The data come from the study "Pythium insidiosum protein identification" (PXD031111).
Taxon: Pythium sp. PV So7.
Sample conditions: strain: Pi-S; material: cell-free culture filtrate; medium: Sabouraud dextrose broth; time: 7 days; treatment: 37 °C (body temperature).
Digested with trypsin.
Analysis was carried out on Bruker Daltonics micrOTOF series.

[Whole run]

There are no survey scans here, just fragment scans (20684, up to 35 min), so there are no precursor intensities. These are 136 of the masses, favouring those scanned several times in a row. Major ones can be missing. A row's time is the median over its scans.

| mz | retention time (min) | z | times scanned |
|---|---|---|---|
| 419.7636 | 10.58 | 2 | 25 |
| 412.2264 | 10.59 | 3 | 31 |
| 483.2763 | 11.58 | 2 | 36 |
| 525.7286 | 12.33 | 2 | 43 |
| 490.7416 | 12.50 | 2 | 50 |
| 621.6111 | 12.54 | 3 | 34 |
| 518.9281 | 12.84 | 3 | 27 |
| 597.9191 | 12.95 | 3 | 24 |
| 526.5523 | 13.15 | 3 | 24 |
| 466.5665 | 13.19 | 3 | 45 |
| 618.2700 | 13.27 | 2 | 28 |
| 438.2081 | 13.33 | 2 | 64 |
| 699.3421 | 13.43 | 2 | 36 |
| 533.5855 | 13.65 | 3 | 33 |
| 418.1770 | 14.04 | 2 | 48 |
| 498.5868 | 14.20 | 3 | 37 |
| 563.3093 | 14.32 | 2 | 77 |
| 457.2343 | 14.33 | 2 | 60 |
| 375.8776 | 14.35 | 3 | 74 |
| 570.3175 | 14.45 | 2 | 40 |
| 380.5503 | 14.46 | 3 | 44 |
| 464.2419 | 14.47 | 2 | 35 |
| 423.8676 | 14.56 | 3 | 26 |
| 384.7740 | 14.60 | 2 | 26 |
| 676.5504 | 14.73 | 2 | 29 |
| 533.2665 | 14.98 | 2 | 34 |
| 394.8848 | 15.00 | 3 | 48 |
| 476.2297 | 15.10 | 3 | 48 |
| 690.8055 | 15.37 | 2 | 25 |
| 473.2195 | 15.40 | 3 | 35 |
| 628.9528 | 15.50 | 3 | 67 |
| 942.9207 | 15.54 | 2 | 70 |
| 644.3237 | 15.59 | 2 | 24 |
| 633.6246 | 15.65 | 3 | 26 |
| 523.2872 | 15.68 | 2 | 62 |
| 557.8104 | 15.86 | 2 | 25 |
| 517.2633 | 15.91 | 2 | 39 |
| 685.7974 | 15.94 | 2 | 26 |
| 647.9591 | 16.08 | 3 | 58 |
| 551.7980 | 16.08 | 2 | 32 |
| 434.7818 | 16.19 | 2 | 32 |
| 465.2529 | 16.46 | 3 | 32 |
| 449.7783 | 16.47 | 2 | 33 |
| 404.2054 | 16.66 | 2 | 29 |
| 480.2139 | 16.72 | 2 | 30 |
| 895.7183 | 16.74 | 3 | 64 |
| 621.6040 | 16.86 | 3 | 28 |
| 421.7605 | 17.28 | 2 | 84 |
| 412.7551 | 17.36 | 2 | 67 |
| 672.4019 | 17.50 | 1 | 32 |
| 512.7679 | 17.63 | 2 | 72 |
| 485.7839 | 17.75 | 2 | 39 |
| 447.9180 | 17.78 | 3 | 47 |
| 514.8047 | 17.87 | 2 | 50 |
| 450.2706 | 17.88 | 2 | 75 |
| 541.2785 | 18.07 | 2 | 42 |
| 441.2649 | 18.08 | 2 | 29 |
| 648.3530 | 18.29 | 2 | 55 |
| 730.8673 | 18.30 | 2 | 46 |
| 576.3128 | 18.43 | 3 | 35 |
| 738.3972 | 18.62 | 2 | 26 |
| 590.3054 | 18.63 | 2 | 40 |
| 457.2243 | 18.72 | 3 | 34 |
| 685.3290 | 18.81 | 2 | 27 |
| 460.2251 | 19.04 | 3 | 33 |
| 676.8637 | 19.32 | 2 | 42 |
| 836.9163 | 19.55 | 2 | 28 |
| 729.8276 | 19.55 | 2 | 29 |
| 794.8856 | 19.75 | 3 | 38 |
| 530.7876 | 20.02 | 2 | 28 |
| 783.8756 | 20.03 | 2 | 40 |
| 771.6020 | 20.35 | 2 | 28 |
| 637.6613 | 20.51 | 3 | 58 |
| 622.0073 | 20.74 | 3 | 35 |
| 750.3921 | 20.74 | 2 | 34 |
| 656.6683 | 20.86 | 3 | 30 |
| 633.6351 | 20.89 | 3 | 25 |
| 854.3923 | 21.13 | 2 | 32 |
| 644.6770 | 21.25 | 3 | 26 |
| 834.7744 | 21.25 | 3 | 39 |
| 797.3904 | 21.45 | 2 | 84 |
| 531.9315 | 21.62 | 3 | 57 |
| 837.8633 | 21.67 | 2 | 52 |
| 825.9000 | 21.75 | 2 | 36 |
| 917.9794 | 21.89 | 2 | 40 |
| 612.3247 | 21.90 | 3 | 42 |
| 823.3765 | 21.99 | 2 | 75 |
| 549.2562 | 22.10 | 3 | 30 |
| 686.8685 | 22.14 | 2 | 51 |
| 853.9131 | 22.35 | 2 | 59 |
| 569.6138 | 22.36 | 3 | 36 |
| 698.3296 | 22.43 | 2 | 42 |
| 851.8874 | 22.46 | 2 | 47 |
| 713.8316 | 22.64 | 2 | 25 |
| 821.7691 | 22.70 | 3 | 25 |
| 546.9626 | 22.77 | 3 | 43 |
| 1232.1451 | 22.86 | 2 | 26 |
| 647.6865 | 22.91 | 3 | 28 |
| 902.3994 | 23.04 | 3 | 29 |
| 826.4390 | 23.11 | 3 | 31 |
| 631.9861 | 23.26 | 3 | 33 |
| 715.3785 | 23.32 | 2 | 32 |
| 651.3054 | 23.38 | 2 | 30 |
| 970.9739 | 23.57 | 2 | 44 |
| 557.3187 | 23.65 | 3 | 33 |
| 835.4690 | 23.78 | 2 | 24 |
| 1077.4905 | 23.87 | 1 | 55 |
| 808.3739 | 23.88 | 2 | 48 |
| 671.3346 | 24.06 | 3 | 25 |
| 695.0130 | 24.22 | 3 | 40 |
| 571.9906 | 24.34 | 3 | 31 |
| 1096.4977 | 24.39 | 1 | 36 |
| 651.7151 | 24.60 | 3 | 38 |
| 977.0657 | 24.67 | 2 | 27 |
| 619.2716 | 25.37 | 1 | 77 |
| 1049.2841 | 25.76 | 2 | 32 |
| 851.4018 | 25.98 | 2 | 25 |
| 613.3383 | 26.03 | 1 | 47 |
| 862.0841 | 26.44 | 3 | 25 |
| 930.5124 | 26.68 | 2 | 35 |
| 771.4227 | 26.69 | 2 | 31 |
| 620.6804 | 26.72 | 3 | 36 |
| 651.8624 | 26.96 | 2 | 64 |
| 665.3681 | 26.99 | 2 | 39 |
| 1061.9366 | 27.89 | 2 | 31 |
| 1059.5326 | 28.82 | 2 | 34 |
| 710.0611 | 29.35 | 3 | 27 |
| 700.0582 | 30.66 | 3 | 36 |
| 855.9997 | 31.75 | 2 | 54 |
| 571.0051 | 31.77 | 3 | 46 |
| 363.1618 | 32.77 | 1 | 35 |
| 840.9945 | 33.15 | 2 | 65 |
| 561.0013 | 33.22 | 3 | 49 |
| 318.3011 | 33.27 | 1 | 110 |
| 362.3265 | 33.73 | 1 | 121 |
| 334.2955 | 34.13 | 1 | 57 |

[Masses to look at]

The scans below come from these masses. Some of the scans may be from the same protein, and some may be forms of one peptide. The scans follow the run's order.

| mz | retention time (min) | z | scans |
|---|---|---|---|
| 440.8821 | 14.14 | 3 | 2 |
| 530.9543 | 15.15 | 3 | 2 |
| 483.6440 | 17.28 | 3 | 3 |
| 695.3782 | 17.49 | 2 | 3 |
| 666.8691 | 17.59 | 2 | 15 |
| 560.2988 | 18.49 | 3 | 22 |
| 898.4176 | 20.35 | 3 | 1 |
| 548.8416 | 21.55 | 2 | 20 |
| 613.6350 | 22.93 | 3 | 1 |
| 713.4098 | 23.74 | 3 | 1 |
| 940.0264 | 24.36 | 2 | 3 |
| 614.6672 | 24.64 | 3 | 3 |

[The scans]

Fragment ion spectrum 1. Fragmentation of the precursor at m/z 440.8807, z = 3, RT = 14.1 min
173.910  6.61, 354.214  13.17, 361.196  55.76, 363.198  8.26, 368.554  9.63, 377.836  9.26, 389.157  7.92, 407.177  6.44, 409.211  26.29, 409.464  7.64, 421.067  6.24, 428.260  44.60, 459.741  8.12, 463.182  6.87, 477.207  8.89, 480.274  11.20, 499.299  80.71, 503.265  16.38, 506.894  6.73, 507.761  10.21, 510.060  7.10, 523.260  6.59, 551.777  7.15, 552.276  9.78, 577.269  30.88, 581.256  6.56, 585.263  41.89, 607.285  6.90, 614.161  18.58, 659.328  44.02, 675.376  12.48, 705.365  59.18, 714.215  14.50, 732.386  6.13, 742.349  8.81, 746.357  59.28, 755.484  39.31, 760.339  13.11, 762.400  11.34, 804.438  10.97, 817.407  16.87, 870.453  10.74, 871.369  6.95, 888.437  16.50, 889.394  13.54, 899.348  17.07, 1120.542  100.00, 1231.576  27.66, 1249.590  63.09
Fragment annotation:
| m/z | ion |
|---|---|
| 361.196 | y2 |
| 459.741 | y7++ |
| 503.265 | y8++ |
| 551.777 | y9-H2O++ |
| 552.276 | y9-H2O++ iso1 |
| 577.269 | y4 |
| 705.365 | y5 |
| 804.438 | y6 |
| 1120.542 | y9 |
| 1231.576 | y10-H2O |
| 1249.590 | y10 |
Top hit: AEDSNVKTDWR (confidence 99%)
Protein: Glycoside hydrolase family 5 domain-containing protein (P43SY_007105, A0AAD5L964, Pythium insidiosum)

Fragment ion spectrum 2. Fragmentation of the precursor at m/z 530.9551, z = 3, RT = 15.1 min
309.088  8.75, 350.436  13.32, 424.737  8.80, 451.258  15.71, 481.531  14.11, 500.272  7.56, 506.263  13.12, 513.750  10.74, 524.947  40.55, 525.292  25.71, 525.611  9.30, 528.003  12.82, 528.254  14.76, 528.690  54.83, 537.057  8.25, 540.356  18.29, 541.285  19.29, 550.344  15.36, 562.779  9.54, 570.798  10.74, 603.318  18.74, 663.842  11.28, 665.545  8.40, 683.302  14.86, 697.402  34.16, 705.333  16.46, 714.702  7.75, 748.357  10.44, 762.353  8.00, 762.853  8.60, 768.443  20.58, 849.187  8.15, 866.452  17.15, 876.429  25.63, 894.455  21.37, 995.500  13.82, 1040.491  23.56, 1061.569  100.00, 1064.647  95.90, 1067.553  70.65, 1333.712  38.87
Fragment annotation:
| m/z | ion |
|---|---|
| 451.258 | y3 |
| 524.947 | prec-H2O+++ |
| 550.344 | y4 |
| 570.798 | b10++ |
| 697.402 | y5 |
| 768.443 | y6 |
| 866.452 | a8 |
| 876.429 | b8-H2O |
| 894.455 | b8 |
| 1333.712 | y11 |
Top hit: EKHDKNAAFVIYR (confidence 90%)
Protein: DUF4833 domain-containing protein (P43SY_008715, A0AAD5LNB5, Pythium insidiosum)

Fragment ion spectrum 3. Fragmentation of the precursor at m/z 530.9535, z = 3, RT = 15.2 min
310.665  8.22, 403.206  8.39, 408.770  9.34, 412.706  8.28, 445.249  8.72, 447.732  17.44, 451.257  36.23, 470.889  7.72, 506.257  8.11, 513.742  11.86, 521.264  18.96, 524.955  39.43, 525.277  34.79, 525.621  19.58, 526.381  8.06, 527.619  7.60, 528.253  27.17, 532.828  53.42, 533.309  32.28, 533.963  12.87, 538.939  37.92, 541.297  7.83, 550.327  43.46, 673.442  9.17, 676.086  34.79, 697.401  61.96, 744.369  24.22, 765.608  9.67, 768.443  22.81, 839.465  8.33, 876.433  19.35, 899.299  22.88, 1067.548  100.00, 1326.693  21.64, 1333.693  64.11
Same precursor as scan 2 and at about the same time. Recurring here: scan 2's y5, y6 and y11.
Fragment annotation:
| m/z | ion |
|---|---|
| 310.665 | b5-H2O++ |
| 403.206 | b7-H2O++ |
| 447.732 | b8++ |
| 521.264 | b9++ |
| 524.955 | prec-H2O+++ |
| 525.277 | prec-NH3+++ |
| 533.309 | y4-NH3 |
| 550.327 | y4 |
| 697.401 | y5 |
| 768.443 | y6 |
| 839.465 | y7 |
| 876.433 | b8-H2O |
| 1333.693 | y11 |
Top hit: EKHDKNAAFVIYR (confidence 90%)
Protein: DUF4833 domain-containing protein (P43SY_008715, A0AAD5LNB5, Pythium insidiosum)

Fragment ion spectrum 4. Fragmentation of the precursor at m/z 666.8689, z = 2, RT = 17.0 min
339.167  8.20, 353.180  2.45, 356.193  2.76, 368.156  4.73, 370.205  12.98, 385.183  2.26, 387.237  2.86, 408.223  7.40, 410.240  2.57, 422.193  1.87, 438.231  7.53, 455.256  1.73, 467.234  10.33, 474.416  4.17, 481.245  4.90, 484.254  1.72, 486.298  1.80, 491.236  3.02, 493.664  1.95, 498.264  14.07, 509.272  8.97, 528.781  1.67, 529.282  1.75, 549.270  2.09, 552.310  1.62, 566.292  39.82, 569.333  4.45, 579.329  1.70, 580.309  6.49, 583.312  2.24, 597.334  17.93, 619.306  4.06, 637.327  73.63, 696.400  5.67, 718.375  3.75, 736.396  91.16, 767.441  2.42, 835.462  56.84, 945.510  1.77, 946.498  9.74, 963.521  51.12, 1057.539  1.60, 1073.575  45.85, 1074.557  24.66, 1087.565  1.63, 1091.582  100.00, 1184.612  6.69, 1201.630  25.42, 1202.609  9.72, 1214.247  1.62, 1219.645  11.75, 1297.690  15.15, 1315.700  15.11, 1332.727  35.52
Fragment annotation:
| m/z | ion |
|---|---|
| 353.180 | b3-NH3 |
| 356.193 | internal QQV |
| 370.205 | b3 |
| 385.183 | internal QQQ |
| 408.223 | y3 |
| 481.245 | b4-NH3 |
| 484.254 | internal QQQV |
| 498.264 | b4 |
| 509.272 | y4 |
| 549.270 | y5-NH3 |
| 566.292 | y5 |
| 579.329 | b5-H2O |
| 580.309 | b5-NH3 |
| 597.334 | b5 |
| 637.327 | y6 |
| 696.400 | b6 |
| 718.375 | y7-H2O |
| 736.396 | y7 |
| 767.441 | b7 |
| 835.462 | y8 |
| 945.510 | y9-H2O |
| 946.498 | y9-NH3 |
| 963.521 | y9 |
| 1073.575 | y10-H2O |
| 1074.557 | y10-NH3 |
| 1091.582 | y10 |
| 1201.630 | y11-H2O |
| 1202.609 | y11-NH3 |
| 1219.645 | y11 |
| 1332.727 | prec |
Top hit: LQQQVVAGTNFK (confidence 99%)
Protein: Cystatin domain-containing protein (P43SY_011094, A0AAD5LRM4, Pythium insidiosum)

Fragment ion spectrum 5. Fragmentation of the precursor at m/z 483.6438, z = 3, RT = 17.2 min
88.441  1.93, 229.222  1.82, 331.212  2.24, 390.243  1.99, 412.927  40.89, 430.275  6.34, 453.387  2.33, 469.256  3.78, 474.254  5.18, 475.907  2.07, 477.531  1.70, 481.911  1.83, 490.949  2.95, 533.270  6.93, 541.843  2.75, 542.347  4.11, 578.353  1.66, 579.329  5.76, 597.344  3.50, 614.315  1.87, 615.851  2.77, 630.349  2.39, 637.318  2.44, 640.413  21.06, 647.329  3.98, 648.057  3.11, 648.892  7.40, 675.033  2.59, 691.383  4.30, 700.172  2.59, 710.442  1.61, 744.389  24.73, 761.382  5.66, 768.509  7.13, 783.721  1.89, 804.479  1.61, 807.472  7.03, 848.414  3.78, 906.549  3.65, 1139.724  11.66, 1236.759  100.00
Fragment annotation:
| m/z | ion |
|---|---|
| 331.212 | y3 |
| 412.927 | y11+++ |
| 430.275 | y4 |
| 469.256 | internal PGWK |
| 541.843 | y9++ |
| 640.413 | y6 |
| 768.509 | y7 |
| 906.549 | b8 |
| 1139.724 | y10 |
| 1236.759 | y11 |
Top hit: LVPGWKKPIVVGR (confidence 99%)
Protein: isocitrate dehydrogenase (NADP(+)) (P43SY_006377, A0AAD5M3P2, Pythium insidiosum)

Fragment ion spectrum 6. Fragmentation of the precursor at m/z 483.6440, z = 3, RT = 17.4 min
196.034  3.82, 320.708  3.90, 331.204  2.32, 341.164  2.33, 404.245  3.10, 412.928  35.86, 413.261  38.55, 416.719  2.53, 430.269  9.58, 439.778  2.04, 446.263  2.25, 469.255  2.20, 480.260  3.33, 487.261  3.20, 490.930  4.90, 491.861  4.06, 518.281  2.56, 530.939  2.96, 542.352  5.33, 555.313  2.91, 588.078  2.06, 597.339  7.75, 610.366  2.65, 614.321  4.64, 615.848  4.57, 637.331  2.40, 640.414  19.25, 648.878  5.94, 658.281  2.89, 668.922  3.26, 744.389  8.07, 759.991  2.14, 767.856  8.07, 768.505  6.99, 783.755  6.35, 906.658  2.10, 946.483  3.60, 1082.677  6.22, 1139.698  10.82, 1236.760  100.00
Same precursor as scan 5 and at about the same time. Shared peaks include that scan's y3, y4, y6, y7 and y11.
Fragment annotation:
| m/z | ion |
|---|---|
| 320.708 | y6++ |
| 331.204 | y3 |
| 430.269 | y4 |
| 469.255 | internal PGWK |
| 610.366 | y11-NH3++ |
| 640.414 | y6 |
| 768.505 | y7 |
| 1082.677 | y9 |
| 1139.698 | y10 |
| 1236.760 | y11 |
Top hit: LVPGWKKPIVVGR (confidence 99%)
Protein: isocitrate dehydrogenase (NADP(+)) (P43SY_006377, A0AAD5M3P2, Pythium insidiosum)

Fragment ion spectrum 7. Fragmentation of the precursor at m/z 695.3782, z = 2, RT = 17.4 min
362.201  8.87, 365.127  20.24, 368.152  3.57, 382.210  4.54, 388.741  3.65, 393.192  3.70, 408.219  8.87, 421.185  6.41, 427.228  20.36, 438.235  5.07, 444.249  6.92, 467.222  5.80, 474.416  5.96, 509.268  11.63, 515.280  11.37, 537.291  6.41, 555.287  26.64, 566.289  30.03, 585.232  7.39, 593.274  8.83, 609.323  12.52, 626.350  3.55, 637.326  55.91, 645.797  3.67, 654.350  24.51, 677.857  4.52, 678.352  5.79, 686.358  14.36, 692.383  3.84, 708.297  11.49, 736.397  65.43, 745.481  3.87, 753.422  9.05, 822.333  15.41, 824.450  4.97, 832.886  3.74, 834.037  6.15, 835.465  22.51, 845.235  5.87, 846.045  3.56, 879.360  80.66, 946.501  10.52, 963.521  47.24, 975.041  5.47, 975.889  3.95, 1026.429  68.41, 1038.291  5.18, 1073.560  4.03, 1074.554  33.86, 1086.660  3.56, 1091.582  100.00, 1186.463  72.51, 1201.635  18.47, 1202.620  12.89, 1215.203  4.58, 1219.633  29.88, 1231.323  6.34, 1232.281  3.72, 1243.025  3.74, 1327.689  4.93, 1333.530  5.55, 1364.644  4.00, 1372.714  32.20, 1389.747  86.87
Against scan 4, the neutral mass is about 57.02 Da heavier. Recurring here: scan 4's y4, y5, y6, y7, y8, y9, y10 and y11. Shifted by that mass: that scan's b3 to 427.228, b4 to 555.287, b5 to 654.350, b6 to 753.422, b7 to 824.450.
Fragment annotation:
| m/z | ion |
|---|---|
| 408.219 | y3 |
| 427.228 | b3 |
| 509.268 | y4 |
| 537.291 | y10-H2O++ |
| 555.287 | b4 |
| 566.289 | y5 |
| 637.326 | y6 |
| 654.350 | b5 |
| 686.358 | prec-H2O++ |
| 736.397 | y7 |
| 753.422 | b6 |
| 824.450 | b7 |
| 835.465 | y8 |
| 946.501 | y9-NH3 |
| 963.521 | y9 |
| 1073.560 | y10-H2O |
| 1074.554 | y10-NH3 |
| 1091.582 | y10 |
| 1201.635 | y11-H2O |
| 1202.620 | y11-NH3 |
| 1219.633 | y11 |
| 1389.747 | prec |
Top hit: [+57.0215]-LQQQVVAGTNFK (confidence 90%)
Protein: Cystatin domain-containing protein (P43SY_011094, A0AAD5LRM4, Pythium insidiosum)

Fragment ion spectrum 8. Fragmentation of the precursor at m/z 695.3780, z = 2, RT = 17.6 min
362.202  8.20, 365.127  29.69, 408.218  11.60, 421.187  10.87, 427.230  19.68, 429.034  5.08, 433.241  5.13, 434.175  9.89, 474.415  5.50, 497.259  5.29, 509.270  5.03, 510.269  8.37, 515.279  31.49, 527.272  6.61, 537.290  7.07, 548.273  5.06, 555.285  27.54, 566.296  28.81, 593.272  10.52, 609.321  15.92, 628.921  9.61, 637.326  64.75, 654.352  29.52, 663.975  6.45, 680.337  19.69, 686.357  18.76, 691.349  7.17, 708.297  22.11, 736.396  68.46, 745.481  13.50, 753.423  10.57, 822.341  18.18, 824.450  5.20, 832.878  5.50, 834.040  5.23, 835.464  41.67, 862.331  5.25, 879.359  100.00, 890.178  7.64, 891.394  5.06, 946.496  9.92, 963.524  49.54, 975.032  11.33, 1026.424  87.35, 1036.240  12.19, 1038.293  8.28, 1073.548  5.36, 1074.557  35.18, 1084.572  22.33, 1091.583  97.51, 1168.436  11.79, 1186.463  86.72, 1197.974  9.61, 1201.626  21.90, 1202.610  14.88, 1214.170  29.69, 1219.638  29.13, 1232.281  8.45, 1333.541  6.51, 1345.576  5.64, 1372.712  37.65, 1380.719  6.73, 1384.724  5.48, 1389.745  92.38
Same precursor as scan 7 and at about the same time. Recurring here: scan 7's y4, y5, y6, y7, y8, y9, y10 and y11.
Fragment annotation:
| m/z | ion |
|---|---|
| 408.218 | y3 |
| 427.230 | b3 |
| 509.270 | y4 |
| 537.290 | y10-H2O++ |
| 548.273 | y5-H2O |
| 555.285 | b4 |
| 566.296 | y5 |
| 637.326 | y6 |
| 654.352 | b5 |
| 736.396 | y7 |
| 753.423 | b6 |
| 824.450 | b7 |
| 835.464 | y8 |
| 946.496 | y9-NH3 |
| 963.524 | y9 |
| 1074.557 | y10-NH3 |
| 1091.583 | y10 |
| 1201.626 | y11-H2O |
| 1202.610 | y11-NH3 |
| 1219.638 | y11 |
| 1389.745 | prec |
Top hit: [+57.0215]-LQQQVVAGTNFK (confidence 90%)
Protein: Cystatin domain-containing protein (P43SY_011094, A0AAD5LRM4, Pythium insidiosum)

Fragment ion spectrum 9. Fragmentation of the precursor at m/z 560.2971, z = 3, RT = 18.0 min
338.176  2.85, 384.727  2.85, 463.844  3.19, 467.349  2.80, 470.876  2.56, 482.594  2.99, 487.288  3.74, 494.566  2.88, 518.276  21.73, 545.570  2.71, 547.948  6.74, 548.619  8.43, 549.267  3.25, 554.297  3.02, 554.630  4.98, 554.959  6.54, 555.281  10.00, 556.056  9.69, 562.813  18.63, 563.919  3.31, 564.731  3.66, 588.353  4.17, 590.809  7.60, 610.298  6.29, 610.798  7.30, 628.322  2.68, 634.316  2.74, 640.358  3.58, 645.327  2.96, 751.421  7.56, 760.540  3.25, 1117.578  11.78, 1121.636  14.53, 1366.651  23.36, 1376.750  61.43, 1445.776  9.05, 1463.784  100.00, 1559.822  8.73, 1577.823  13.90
Fragment annotation: none made
Top hit: not identified

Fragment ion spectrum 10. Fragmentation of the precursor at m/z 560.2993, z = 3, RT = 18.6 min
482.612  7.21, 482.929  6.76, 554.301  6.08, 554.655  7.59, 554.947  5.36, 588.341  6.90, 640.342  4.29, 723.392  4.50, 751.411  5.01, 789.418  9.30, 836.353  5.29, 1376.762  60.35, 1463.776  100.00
Fragment annotation:
| m/z | ion |
|---|---|
| 554.301 | prec-H2O+++ |
| 640.342 | y10++ |
| 723.392 | y6 |
| 789.418 | y13++ |
| 1376.762 | y11 |
| 1463.776 | y12 |
Top hit: TNSPLR[+14.0157]LC[+57.0215]YTNVAR (confidence 35%)
Protein: Cystatin domain-containing protein (P43SY_011094, A0AAD5LRM4, Pythium insidiosum), if the peptide is right

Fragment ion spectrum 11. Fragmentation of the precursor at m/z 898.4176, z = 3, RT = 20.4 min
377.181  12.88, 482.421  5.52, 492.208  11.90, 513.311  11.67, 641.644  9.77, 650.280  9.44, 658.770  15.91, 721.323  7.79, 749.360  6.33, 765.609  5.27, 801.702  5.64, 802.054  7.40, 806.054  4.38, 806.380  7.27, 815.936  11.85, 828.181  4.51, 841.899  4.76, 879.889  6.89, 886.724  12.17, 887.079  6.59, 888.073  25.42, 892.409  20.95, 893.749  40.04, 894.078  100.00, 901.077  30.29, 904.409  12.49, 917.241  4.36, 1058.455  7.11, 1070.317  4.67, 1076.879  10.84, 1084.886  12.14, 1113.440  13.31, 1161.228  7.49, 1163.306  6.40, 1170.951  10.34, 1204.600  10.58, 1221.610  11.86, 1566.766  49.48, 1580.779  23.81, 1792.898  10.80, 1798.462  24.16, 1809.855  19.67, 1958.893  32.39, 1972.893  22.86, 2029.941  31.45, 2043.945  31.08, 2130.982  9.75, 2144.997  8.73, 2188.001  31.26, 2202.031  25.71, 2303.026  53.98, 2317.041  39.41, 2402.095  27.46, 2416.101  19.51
Fragment annotation:
| m/z | ion |
|---|---|
| 377.181 | b3 |
| 492.208 | b4 |
| 513.311 | y5 |
| 650.280 | b6 |
| 721.323 | b7 |
| 892.409 | prec-H2O+++ |
| 1566.766 | y13 |
| 1809.855 | y15 |
| 1972.893 | y16 |
| 2043.945 | y17 |
| 2144.997 | y18 |
| 2202.031 | y19 |
| 2317.041 | y20 |
| 2416.101 | y21 |
Top hit: YNVDGTAYNEPWC[+57.0215]RPQNDGPALR (confidence 90%)
Protein: glucan 1,4-alpha-glucosidase (P43SY_005952, A0AAD5Q595, Pythium insidiosum)

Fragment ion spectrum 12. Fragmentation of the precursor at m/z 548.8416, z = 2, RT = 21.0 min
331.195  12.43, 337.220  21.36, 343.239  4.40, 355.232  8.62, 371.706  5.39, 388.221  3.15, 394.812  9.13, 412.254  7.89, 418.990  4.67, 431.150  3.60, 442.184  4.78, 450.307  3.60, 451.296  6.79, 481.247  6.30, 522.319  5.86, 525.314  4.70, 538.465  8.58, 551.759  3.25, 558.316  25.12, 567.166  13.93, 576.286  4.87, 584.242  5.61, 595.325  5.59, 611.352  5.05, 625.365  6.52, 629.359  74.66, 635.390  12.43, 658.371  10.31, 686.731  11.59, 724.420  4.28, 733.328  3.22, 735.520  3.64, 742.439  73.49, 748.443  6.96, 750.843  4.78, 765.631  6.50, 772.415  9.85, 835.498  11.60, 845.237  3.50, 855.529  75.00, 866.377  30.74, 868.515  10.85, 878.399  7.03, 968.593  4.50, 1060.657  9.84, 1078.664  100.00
Fragment annotation:
| m/z | ion |
|---|---|
| 331.195 | y3 |
| 337.220 | b3-H2O |
| 355.232 | b3 |
| 412.254 | internal LLAN |
| 450.307 | b4-H2O |
| 451.296 | b4-NH3 |
| 522.319 | b5-NH3 |
| 558.316 | y5 |
| 611.352 | y6-H2O |
| 629.359 | y6 |
| 635.390 | b6-H2O |
| 724.420 | y7-H2O |
| 742.439 | y7 |
| 835.498 | b8-H2O |
| 855.529 | y8 |
| 968.593 | y9 |
Top hit: QLLLANISPK (confidence 99%)
Protein: glucan 1,4-alpha-glucosidase (P43SY_005952, A0AAD5Q595, Pythium insidiosum)

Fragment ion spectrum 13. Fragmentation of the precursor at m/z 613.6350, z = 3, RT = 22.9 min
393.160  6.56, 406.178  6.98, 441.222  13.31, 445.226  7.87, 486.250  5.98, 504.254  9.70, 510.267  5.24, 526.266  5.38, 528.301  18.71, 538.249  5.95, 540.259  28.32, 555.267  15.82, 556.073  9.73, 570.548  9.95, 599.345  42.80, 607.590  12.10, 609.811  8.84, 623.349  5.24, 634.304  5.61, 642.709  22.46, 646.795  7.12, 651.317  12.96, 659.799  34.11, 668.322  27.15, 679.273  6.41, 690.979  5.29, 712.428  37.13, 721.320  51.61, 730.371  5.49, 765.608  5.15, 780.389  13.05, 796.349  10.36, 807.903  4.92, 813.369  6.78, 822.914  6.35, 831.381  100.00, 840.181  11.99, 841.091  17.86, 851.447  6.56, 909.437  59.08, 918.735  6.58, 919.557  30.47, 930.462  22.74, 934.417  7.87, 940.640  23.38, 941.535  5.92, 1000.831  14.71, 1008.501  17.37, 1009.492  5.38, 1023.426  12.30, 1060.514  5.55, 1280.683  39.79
Fragment annotation:
| m/z | ion |
|---|---|
| 540.259 | y4 |
| 659.799 | y10-NH3++ |
| 668.322 | y5 |
| 780.389 | b6 |
| 813.369 | y6-H2O |
| 831.381 | y6 |
| 909.437 | b7 |
| 930.462 | y7 |
| 1008.501 | b8 |
Top hit: FKDIFEEVYQTEYK (confidence 90%)
Protein: isocitrate dehydrogenase (NADP(+)) (P43SY_006377, A0AAD5M3P2, Pythium insidiosum)

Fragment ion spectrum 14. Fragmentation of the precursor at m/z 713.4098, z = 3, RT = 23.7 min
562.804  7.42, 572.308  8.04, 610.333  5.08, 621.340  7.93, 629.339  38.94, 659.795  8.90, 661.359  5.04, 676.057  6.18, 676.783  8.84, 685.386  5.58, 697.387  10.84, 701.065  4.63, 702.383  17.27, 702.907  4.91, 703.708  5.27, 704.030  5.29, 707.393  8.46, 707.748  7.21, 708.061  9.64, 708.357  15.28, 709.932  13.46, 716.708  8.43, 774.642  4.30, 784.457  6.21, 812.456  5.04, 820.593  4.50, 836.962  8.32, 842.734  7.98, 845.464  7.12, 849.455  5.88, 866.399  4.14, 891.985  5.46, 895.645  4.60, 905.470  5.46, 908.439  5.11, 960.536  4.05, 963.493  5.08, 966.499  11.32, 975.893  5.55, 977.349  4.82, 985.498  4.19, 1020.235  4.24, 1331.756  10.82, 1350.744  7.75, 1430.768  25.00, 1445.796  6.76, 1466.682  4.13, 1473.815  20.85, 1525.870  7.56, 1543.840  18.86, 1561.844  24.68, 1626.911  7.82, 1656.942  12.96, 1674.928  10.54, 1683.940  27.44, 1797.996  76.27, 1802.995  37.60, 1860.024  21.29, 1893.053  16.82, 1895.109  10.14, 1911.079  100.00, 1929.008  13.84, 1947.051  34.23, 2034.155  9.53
Fragment annotation:
| m/z | ion |
|---|---|
| 572.308 | y5 |
| 621.340 | b11++ |
| 685.386 | y6 |
| 707.393 | prec-H2O+++ |
| 784.457 | y7 |
| 1525.870 | y13 |
| 1626.911 | y14 |
| 1683.940 | y15 |
| 1797.996 | y16 |
| 1893.053 | y17-H2O |
| 1911.079 | y17 |
| 1947.051 | b18-NH3 |
Top hit: NILNGTVFREPIVISNVPR (confidence 98%)
Protein: isocitrate dehydrogenase (NADP(+)) (P43SY_006377, A0AAD5M3P2, Pythium insidiosum)

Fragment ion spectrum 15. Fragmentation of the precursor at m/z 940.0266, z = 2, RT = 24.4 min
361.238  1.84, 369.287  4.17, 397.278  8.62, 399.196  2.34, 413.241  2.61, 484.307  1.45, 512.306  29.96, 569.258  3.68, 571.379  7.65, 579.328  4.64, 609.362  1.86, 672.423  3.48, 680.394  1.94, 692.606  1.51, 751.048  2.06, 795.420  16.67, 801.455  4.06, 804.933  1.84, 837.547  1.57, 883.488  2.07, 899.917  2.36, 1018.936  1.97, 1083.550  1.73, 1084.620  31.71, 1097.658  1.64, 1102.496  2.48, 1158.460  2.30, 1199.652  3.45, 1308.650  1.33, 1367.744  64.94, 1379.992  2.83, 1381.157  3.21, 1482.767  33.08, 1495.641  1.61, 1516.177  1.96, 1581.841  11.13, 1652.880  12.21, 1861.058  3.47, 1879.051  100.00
Fragment annotation:
| m/z | ion |
|---|---|
| 361.238 | y3 |
| 369.287 | a4 |
| 397.278 | b4 |
| 413.241 | internal TPIT |
| 484.307 | a5 |
| 512.306 | b5 |
| 571.379 | y5 |
| 609.362 | b6 |
| 672.423 | y6 |
| 680.394 | b7 |
| 795.420 | b8 |
| 883.488 | y17++ |
| 1084.620 | y10 |
| 1199.652 | y11 |
| 1308.650 | b13 |
| 1367.744 | y13 |
| 1482.767 | y14 |
| 1581.841 | y15 |
| 1652.880 | y16 |
Top hit: ILAVDPADPSVETPITIK (confidence 99%)
Protein: Glycoside hydrolase family 5 domain-containing protein (P43SY_007105, A0AAD5L964, Pythium insidiosum)

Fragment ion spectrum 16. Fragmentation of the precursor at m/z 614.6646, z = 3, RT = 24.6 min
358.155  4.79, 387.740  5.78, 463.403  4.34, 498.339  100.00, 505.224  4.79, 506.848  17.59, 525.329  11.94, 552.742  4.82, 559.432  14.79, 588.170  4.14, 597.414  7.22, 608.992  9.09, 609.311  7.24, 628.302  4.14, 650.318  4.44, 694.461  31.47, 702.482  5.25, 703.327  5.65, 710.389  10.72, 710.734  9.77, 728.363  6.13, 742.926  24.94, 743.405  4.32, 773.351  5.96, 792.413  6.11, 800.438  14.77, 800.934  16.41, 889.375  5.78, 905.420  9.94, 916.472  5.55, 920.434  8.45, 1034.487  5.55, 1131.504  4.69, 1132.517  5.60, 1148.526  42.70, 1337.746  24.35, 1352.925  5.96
Fragment annotation:
| m/z | ion |
|---|---|
| 358.155 | b3 |
| 498.339 | y4 |
| 505.224 | b4 |
| 597.414 | y5 |
| 608.992 | prec-NH3+++ |
| 694.461 | y6 |
| 703.327 | b6-NH3 |
| 742.926 | y13++ |
| 800.438 | y14++ |
| 800.934 | y14++ iso1 |
| 920.434 | b8 |
| 1034.487 | b9 |
| 1131.504 | b10-NH3 |
| 1132.517 | b10-NH3 iso1 |
| 1148.526 | b10 |
| 1337.746 | y12 |
Top hit: [+42.0106]-SLDFSKAENNPVPLIR (confidence 99%)
Protein: DUF4833 domain-containing protein (P43SY_008715, A0AAD5LNB5, Pythium insidiosum)

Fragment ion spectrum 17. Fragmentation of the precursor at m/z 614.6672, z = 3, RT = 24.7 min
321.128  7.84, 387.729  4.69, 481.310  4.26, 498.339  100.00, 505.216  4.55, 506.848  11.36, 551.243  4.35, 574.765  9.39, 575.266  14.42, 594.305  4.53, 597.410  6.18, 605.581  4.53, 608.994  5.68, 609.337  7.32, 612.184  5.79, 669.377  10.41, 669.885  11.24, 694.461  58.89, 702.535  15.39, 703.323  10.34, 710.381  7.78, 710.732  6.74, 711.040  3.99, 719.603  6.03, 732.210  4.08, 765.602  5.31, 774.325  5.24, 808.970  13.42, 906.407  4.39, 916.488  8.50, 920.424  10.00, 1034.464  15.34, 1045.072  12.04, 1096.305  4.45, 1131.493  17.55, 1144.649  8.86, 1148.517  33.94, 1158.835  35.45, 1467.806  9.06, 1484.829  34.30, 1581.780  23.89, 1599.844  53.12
Same precursor as scan 16 and at about the same time. Recurring here: that scan's b8, b9, b10, y4, y5 and y6.
Fragment annotation:
| m/z | ion |
|---|---|
| 481.310 | y4-NH3 |
| 498.339 | y4 |
| 574.765 | b10++ |
| 597.410 | y5 |
| 608.994 | prec-NH3+++ |
| 669.377 | y12++ |
| 669.885 | y12++ iso1 |
| 694.461 | y6 |
| 703.323 | b6-NH3 |
| 920.424 | b8 |
| 1034.464 | b9 |
| 1131.493 | b10-NH3 |
| 1148.517 | b10 |
| 1467.806 | y13-NH3 |
| 1484.829 | y13 |
| 1599.844 | y14 |
Top hit: [+42.0106]-SLDFSKAENNPVPLIR (confidence 99%)
Protein: DUF4833 domain-containing protein (P43SY_008715, A0AAD5LNB5, Pythium insidiosum)

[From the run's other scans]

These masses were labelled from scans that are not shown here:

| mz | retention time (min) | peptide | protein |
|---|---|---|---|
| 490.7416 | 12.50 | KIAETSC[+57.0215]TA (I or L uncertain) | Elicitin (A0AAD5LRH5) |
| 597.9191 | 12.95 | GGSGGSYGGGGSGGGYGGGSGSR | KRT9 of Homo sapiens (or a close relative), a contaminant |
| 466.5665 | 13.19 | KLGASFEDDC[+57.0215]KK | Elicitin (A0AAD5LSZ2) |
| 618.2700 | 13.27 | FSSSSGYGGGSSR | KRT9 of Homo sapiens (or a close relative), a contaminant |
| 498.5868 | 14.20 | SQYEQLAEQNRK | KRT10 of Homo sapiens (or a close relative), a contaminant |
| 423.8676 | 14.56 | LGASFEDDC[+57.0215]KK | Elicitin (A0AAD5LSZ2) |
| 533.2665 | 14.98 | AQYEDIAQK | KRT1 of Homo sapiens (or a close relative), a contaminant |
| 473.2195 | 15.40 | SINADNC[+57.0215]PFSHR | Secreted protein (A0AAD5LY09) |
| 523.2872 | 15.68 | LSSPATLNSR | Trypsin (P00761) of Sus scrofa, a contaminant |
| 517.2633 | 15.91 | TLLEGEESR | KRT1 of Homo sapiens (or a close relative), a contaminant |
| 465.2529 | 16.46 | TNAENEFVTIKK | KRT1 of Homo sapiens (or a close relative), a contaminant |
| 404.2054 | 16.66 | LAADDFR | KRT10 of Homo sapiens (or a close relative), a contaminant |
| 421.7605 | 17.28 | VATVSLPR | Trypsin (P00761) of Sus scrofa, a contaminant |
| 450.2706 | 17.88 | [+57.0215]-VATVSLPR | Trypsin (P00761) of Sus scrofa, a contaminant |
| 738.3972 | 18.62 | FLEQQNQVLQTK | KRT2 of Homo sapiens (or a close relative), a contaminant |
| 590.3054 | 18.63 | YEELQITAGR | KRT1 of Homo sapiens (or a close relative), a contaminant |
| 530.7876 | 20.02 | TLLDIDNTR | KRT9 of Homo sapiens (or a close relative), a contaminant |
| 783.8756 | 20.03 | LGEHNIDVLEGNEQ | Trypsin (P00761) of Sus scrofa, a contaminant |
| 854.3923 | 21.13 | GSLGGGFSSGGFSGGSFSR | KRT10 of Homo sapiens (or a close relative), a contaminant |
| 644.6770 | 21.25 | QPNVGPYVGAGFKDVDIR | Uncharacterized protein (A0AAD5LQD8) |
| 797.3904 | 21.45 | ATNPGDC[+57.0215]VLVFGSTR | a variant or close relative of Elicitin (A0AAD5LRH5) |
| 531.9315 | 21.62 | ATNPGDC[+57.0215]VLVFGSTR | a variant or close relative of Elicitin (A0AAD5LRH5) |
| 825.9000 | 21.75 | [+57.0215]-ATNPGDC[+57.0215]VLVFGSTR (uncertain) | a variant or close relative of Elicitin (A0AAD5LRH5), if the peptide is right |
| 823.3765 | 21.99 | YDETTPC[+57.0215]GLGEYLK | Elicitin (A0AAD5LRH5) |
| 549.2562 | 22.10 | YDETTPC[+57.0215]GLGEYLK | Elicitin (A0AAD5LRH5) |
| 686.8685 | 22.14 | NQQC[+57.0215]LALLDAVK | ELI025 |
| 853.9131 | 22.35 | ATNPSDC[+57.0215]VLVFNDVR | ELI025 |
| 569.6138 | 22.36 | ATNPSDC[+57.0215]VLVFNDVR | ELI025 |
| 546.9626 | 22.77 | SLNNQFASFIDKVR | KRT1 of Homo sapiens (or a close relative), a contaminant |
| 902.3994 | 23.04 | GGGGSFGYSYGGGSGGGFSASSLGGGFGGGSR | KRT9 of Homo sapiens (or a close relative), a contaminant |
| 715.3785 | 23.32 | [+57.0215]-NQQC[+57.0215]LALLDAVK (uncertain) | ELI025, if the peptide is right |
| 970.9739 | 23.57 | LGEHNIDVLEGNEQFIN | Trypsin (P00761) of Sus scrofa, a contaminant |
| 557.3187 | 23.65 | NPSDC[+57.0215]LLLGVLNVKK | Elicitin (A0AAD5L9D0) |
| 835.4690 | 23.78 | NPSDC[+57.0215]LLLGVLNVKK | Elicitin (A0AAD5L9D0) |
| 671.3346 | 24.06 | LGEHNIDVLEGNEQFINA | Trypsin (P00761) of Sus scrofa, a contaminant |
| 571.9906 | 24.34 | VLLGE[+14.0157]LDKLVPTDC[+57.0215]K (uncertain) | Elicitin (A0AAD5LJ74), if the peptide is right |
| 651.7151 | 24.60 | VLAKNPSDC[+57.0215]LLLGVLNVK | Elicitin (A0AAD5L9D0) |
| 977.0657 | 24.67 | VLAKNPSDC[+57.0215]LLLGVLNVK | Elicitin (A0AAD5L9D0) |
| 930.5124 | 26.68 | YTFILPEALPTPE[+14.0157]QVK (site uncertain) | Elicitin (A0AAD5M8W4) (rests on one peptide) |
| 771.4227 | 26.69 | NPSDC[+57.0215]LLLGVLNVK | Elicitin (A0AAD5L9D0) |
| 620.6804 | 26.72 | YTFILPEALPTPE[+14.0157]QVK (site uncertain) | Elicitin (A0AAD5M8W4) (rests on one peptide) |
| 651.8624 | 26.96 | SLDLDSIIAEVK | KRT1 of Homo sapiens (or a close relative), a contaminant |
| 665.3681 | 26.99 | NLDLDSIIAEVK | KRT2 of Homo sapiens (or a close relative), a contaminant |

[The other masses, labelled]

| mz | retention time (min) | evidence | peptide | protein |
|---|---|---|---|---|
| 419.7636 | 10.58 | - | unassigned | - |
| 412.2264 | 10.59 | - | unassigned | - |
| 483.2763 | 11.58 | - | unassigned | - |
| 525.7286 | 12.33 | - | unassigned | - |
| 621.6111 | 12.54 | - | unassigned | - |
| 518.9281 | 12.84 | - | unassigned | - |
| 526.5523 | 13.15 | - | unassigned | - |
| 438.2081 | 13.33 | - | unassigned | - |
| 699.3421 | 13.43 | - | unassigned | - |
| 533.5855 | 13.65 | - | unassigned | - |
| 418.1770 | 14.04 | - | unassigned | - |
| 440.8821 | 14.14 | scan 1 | AEDSNVKTDWR | Glycoside hydrolase family 5 domain-containing protein (A0AAD5L964) |
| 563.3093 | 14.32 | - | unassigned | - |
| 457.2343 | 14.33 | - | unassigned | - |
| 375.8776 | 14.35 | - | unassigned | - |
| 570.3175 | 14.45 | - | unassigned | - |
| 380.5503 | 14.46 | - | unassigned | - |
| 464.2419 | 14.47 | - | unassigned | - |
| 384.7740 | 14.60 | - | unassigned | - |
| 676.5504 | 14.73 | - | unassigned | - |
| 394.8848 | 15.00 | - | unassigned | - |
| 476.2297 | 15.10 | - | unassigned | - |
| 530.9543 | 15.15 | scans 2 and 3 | EKHDKNAAFVIYR | DUF4833 domain-containing protein (A0AAD5LNB5) |
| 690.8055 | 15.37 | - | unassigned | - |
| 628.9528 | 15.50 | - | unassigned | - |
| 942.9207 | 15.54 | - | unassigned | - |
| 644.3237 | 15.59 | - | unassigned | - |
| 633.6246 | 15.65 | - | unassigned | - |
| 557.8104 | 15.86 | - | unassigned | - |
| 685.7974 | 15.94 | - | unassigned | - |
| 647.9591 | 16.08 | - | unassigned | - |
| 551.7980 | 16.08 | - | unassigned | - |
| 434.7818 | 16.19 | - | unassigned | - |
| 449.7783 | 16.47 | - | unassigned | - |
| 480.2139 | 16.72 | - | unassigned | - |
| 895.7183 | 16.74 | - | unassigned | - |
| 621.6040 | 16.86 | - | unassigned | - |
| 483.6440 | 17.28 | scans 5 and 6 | LVPGWKKPIVVGR | isocitrate dehydrogenase (NADP(+)) (A0AAD5M3P2) |
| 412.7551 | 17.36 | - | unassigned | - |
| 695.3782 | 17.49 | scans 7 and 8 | [+57.0215]-LQQQVVAGTNFK | Cystatin domain-containing protein (A0AAD5LRM4) |
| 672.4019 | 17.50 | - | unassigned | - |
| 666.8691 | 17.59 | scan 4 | LQQQVVAGTNFK | Cystatin domain-containing protein (A0AAD5LRM4) |
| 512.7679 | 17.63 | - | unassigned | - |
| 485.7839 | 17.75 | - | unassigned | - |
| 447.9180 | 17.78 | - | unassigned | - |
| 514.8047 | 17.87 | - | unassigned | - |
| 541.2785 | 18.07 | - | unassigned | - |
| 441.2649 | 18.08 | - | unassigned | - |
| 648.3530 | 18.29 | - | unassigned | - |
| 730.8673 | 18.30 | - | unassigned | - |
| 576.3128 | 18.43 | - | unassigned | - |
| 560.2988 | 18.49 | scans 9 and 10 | TNSPLR[+14.0157]LC[+57.0215]YTNVAR (only a guess) | Cystatin domain-containing protein (A0AAD5LRM4), if the peptide is right |
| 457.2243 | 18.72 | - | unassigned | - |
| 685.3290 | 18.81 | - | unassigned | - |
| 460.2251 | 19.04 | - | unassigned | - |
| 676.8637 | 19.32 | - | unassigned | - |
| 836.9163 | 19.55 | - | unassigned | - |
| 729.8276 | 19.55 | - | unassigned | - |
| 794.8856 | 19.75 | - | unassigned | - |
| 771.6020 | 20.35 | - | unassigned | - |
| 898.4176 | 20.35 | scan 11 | YNVDGTAYNEPWC[+57.0215]RPQNDGPALR | glucan 1,4-alpha-glucosidase (A0AAD5Q595) |
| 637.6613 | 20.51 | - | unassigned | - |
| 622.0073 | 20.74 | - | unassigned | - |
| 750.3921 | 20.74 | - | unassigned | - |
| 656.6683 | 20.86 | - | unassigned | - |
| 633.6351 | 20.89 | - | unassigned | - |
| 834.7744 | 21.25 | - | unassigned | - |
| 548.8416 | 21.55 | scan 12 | QLLLANISPK | glucan 1,4-alpha-glucosidase (A0AAD5Q595) |
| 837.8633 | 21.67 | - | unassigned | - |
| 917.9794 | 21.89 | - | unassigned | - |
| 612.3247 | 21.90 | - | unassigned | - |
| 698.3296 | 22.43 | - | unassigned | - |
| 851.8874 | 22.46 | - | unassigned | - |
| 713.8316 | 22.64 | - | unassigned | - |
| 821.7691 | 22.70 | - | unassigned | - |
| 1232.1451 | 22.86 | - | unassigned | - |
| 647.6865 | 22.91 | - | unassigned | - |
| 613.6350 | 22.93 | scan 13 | FKDIFEEVYQTEYK | isocitrate dehydrogenase (NADP(+)) (A0AAD5M3P2) |
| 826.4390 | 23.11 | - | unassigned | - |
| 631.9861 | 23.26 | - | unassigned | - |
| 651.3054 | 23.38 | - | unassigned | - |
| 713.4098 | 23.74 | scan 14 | NILNGTVFREPIVISNVPR | isocitrate dehydrogenase (NADP(+)) (A0AAD5M3P2) |
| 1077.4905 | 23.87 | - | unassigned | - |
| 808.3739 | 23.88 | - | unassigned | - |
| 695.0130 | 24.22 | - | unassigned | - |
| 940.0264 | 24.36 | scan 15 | ILAVDPADPSVETPITIK | Glycoside hydrolase family 5 domain-containing protein (A0AAD5L964) |
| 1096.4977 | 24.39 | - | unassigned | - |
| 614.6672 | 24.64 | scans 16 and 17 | [+42.0106]-SLDFSKAENNPVPLIR | DUF4833 domain-containing protein (A0AAD5LNB5) |
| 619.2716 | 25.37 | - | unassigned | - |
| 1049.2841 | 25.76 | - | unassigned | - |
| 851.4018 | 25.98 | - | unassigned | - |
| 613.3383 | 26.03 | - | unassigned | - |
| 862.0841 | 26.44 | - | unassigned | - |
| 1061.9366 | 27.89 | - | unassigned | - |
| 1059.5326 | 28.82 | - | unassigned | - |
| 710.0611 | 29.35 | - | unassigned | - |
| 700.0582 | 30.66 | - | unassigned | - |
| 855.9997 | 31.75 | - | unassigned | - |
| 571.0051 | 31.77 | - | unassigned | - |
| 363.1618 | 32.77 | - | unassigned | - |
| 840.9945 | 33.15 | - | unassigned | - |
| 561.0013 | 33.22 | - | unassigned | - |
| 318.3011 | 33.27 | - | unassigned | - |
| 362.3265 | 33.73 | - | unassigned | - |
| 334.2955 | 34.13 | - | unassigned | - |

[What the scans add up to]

- Scans 1 and 15: 2 peptides of Glycoside hydrolase family 5 domain-containing protein (P43SY_007105, A0AAD5L964, Pythium insidiosum). These scans cover residues 42-59 and 230-240 of its 841 residues.
- Scans 2, 3, 16 and 17: 2 peptides of DUF4833 domain-containing protein (P43SY_008715, A0AAD5LNB5, Pythium insidiosum). These scans cover residues 2-30 of its 167 residues.
- Scans 5, 6, 13 and 14: 3 peptides of isocitrate dehydrogenase (NADP(+)) (P43SY_006377, A0AAD5M3P2, Pythium insidiosum). These scans cover residues 125-156 and 246-259 of its 1332 residues.
- Scans 11 and 12: 2 peptides of glucan 1,4-alpha-glucosidase (P43SY_005952, A0AAD5Q595, Pythium insidiosum). These scans cover residues 185-194 and 269-291 of its 639 residues.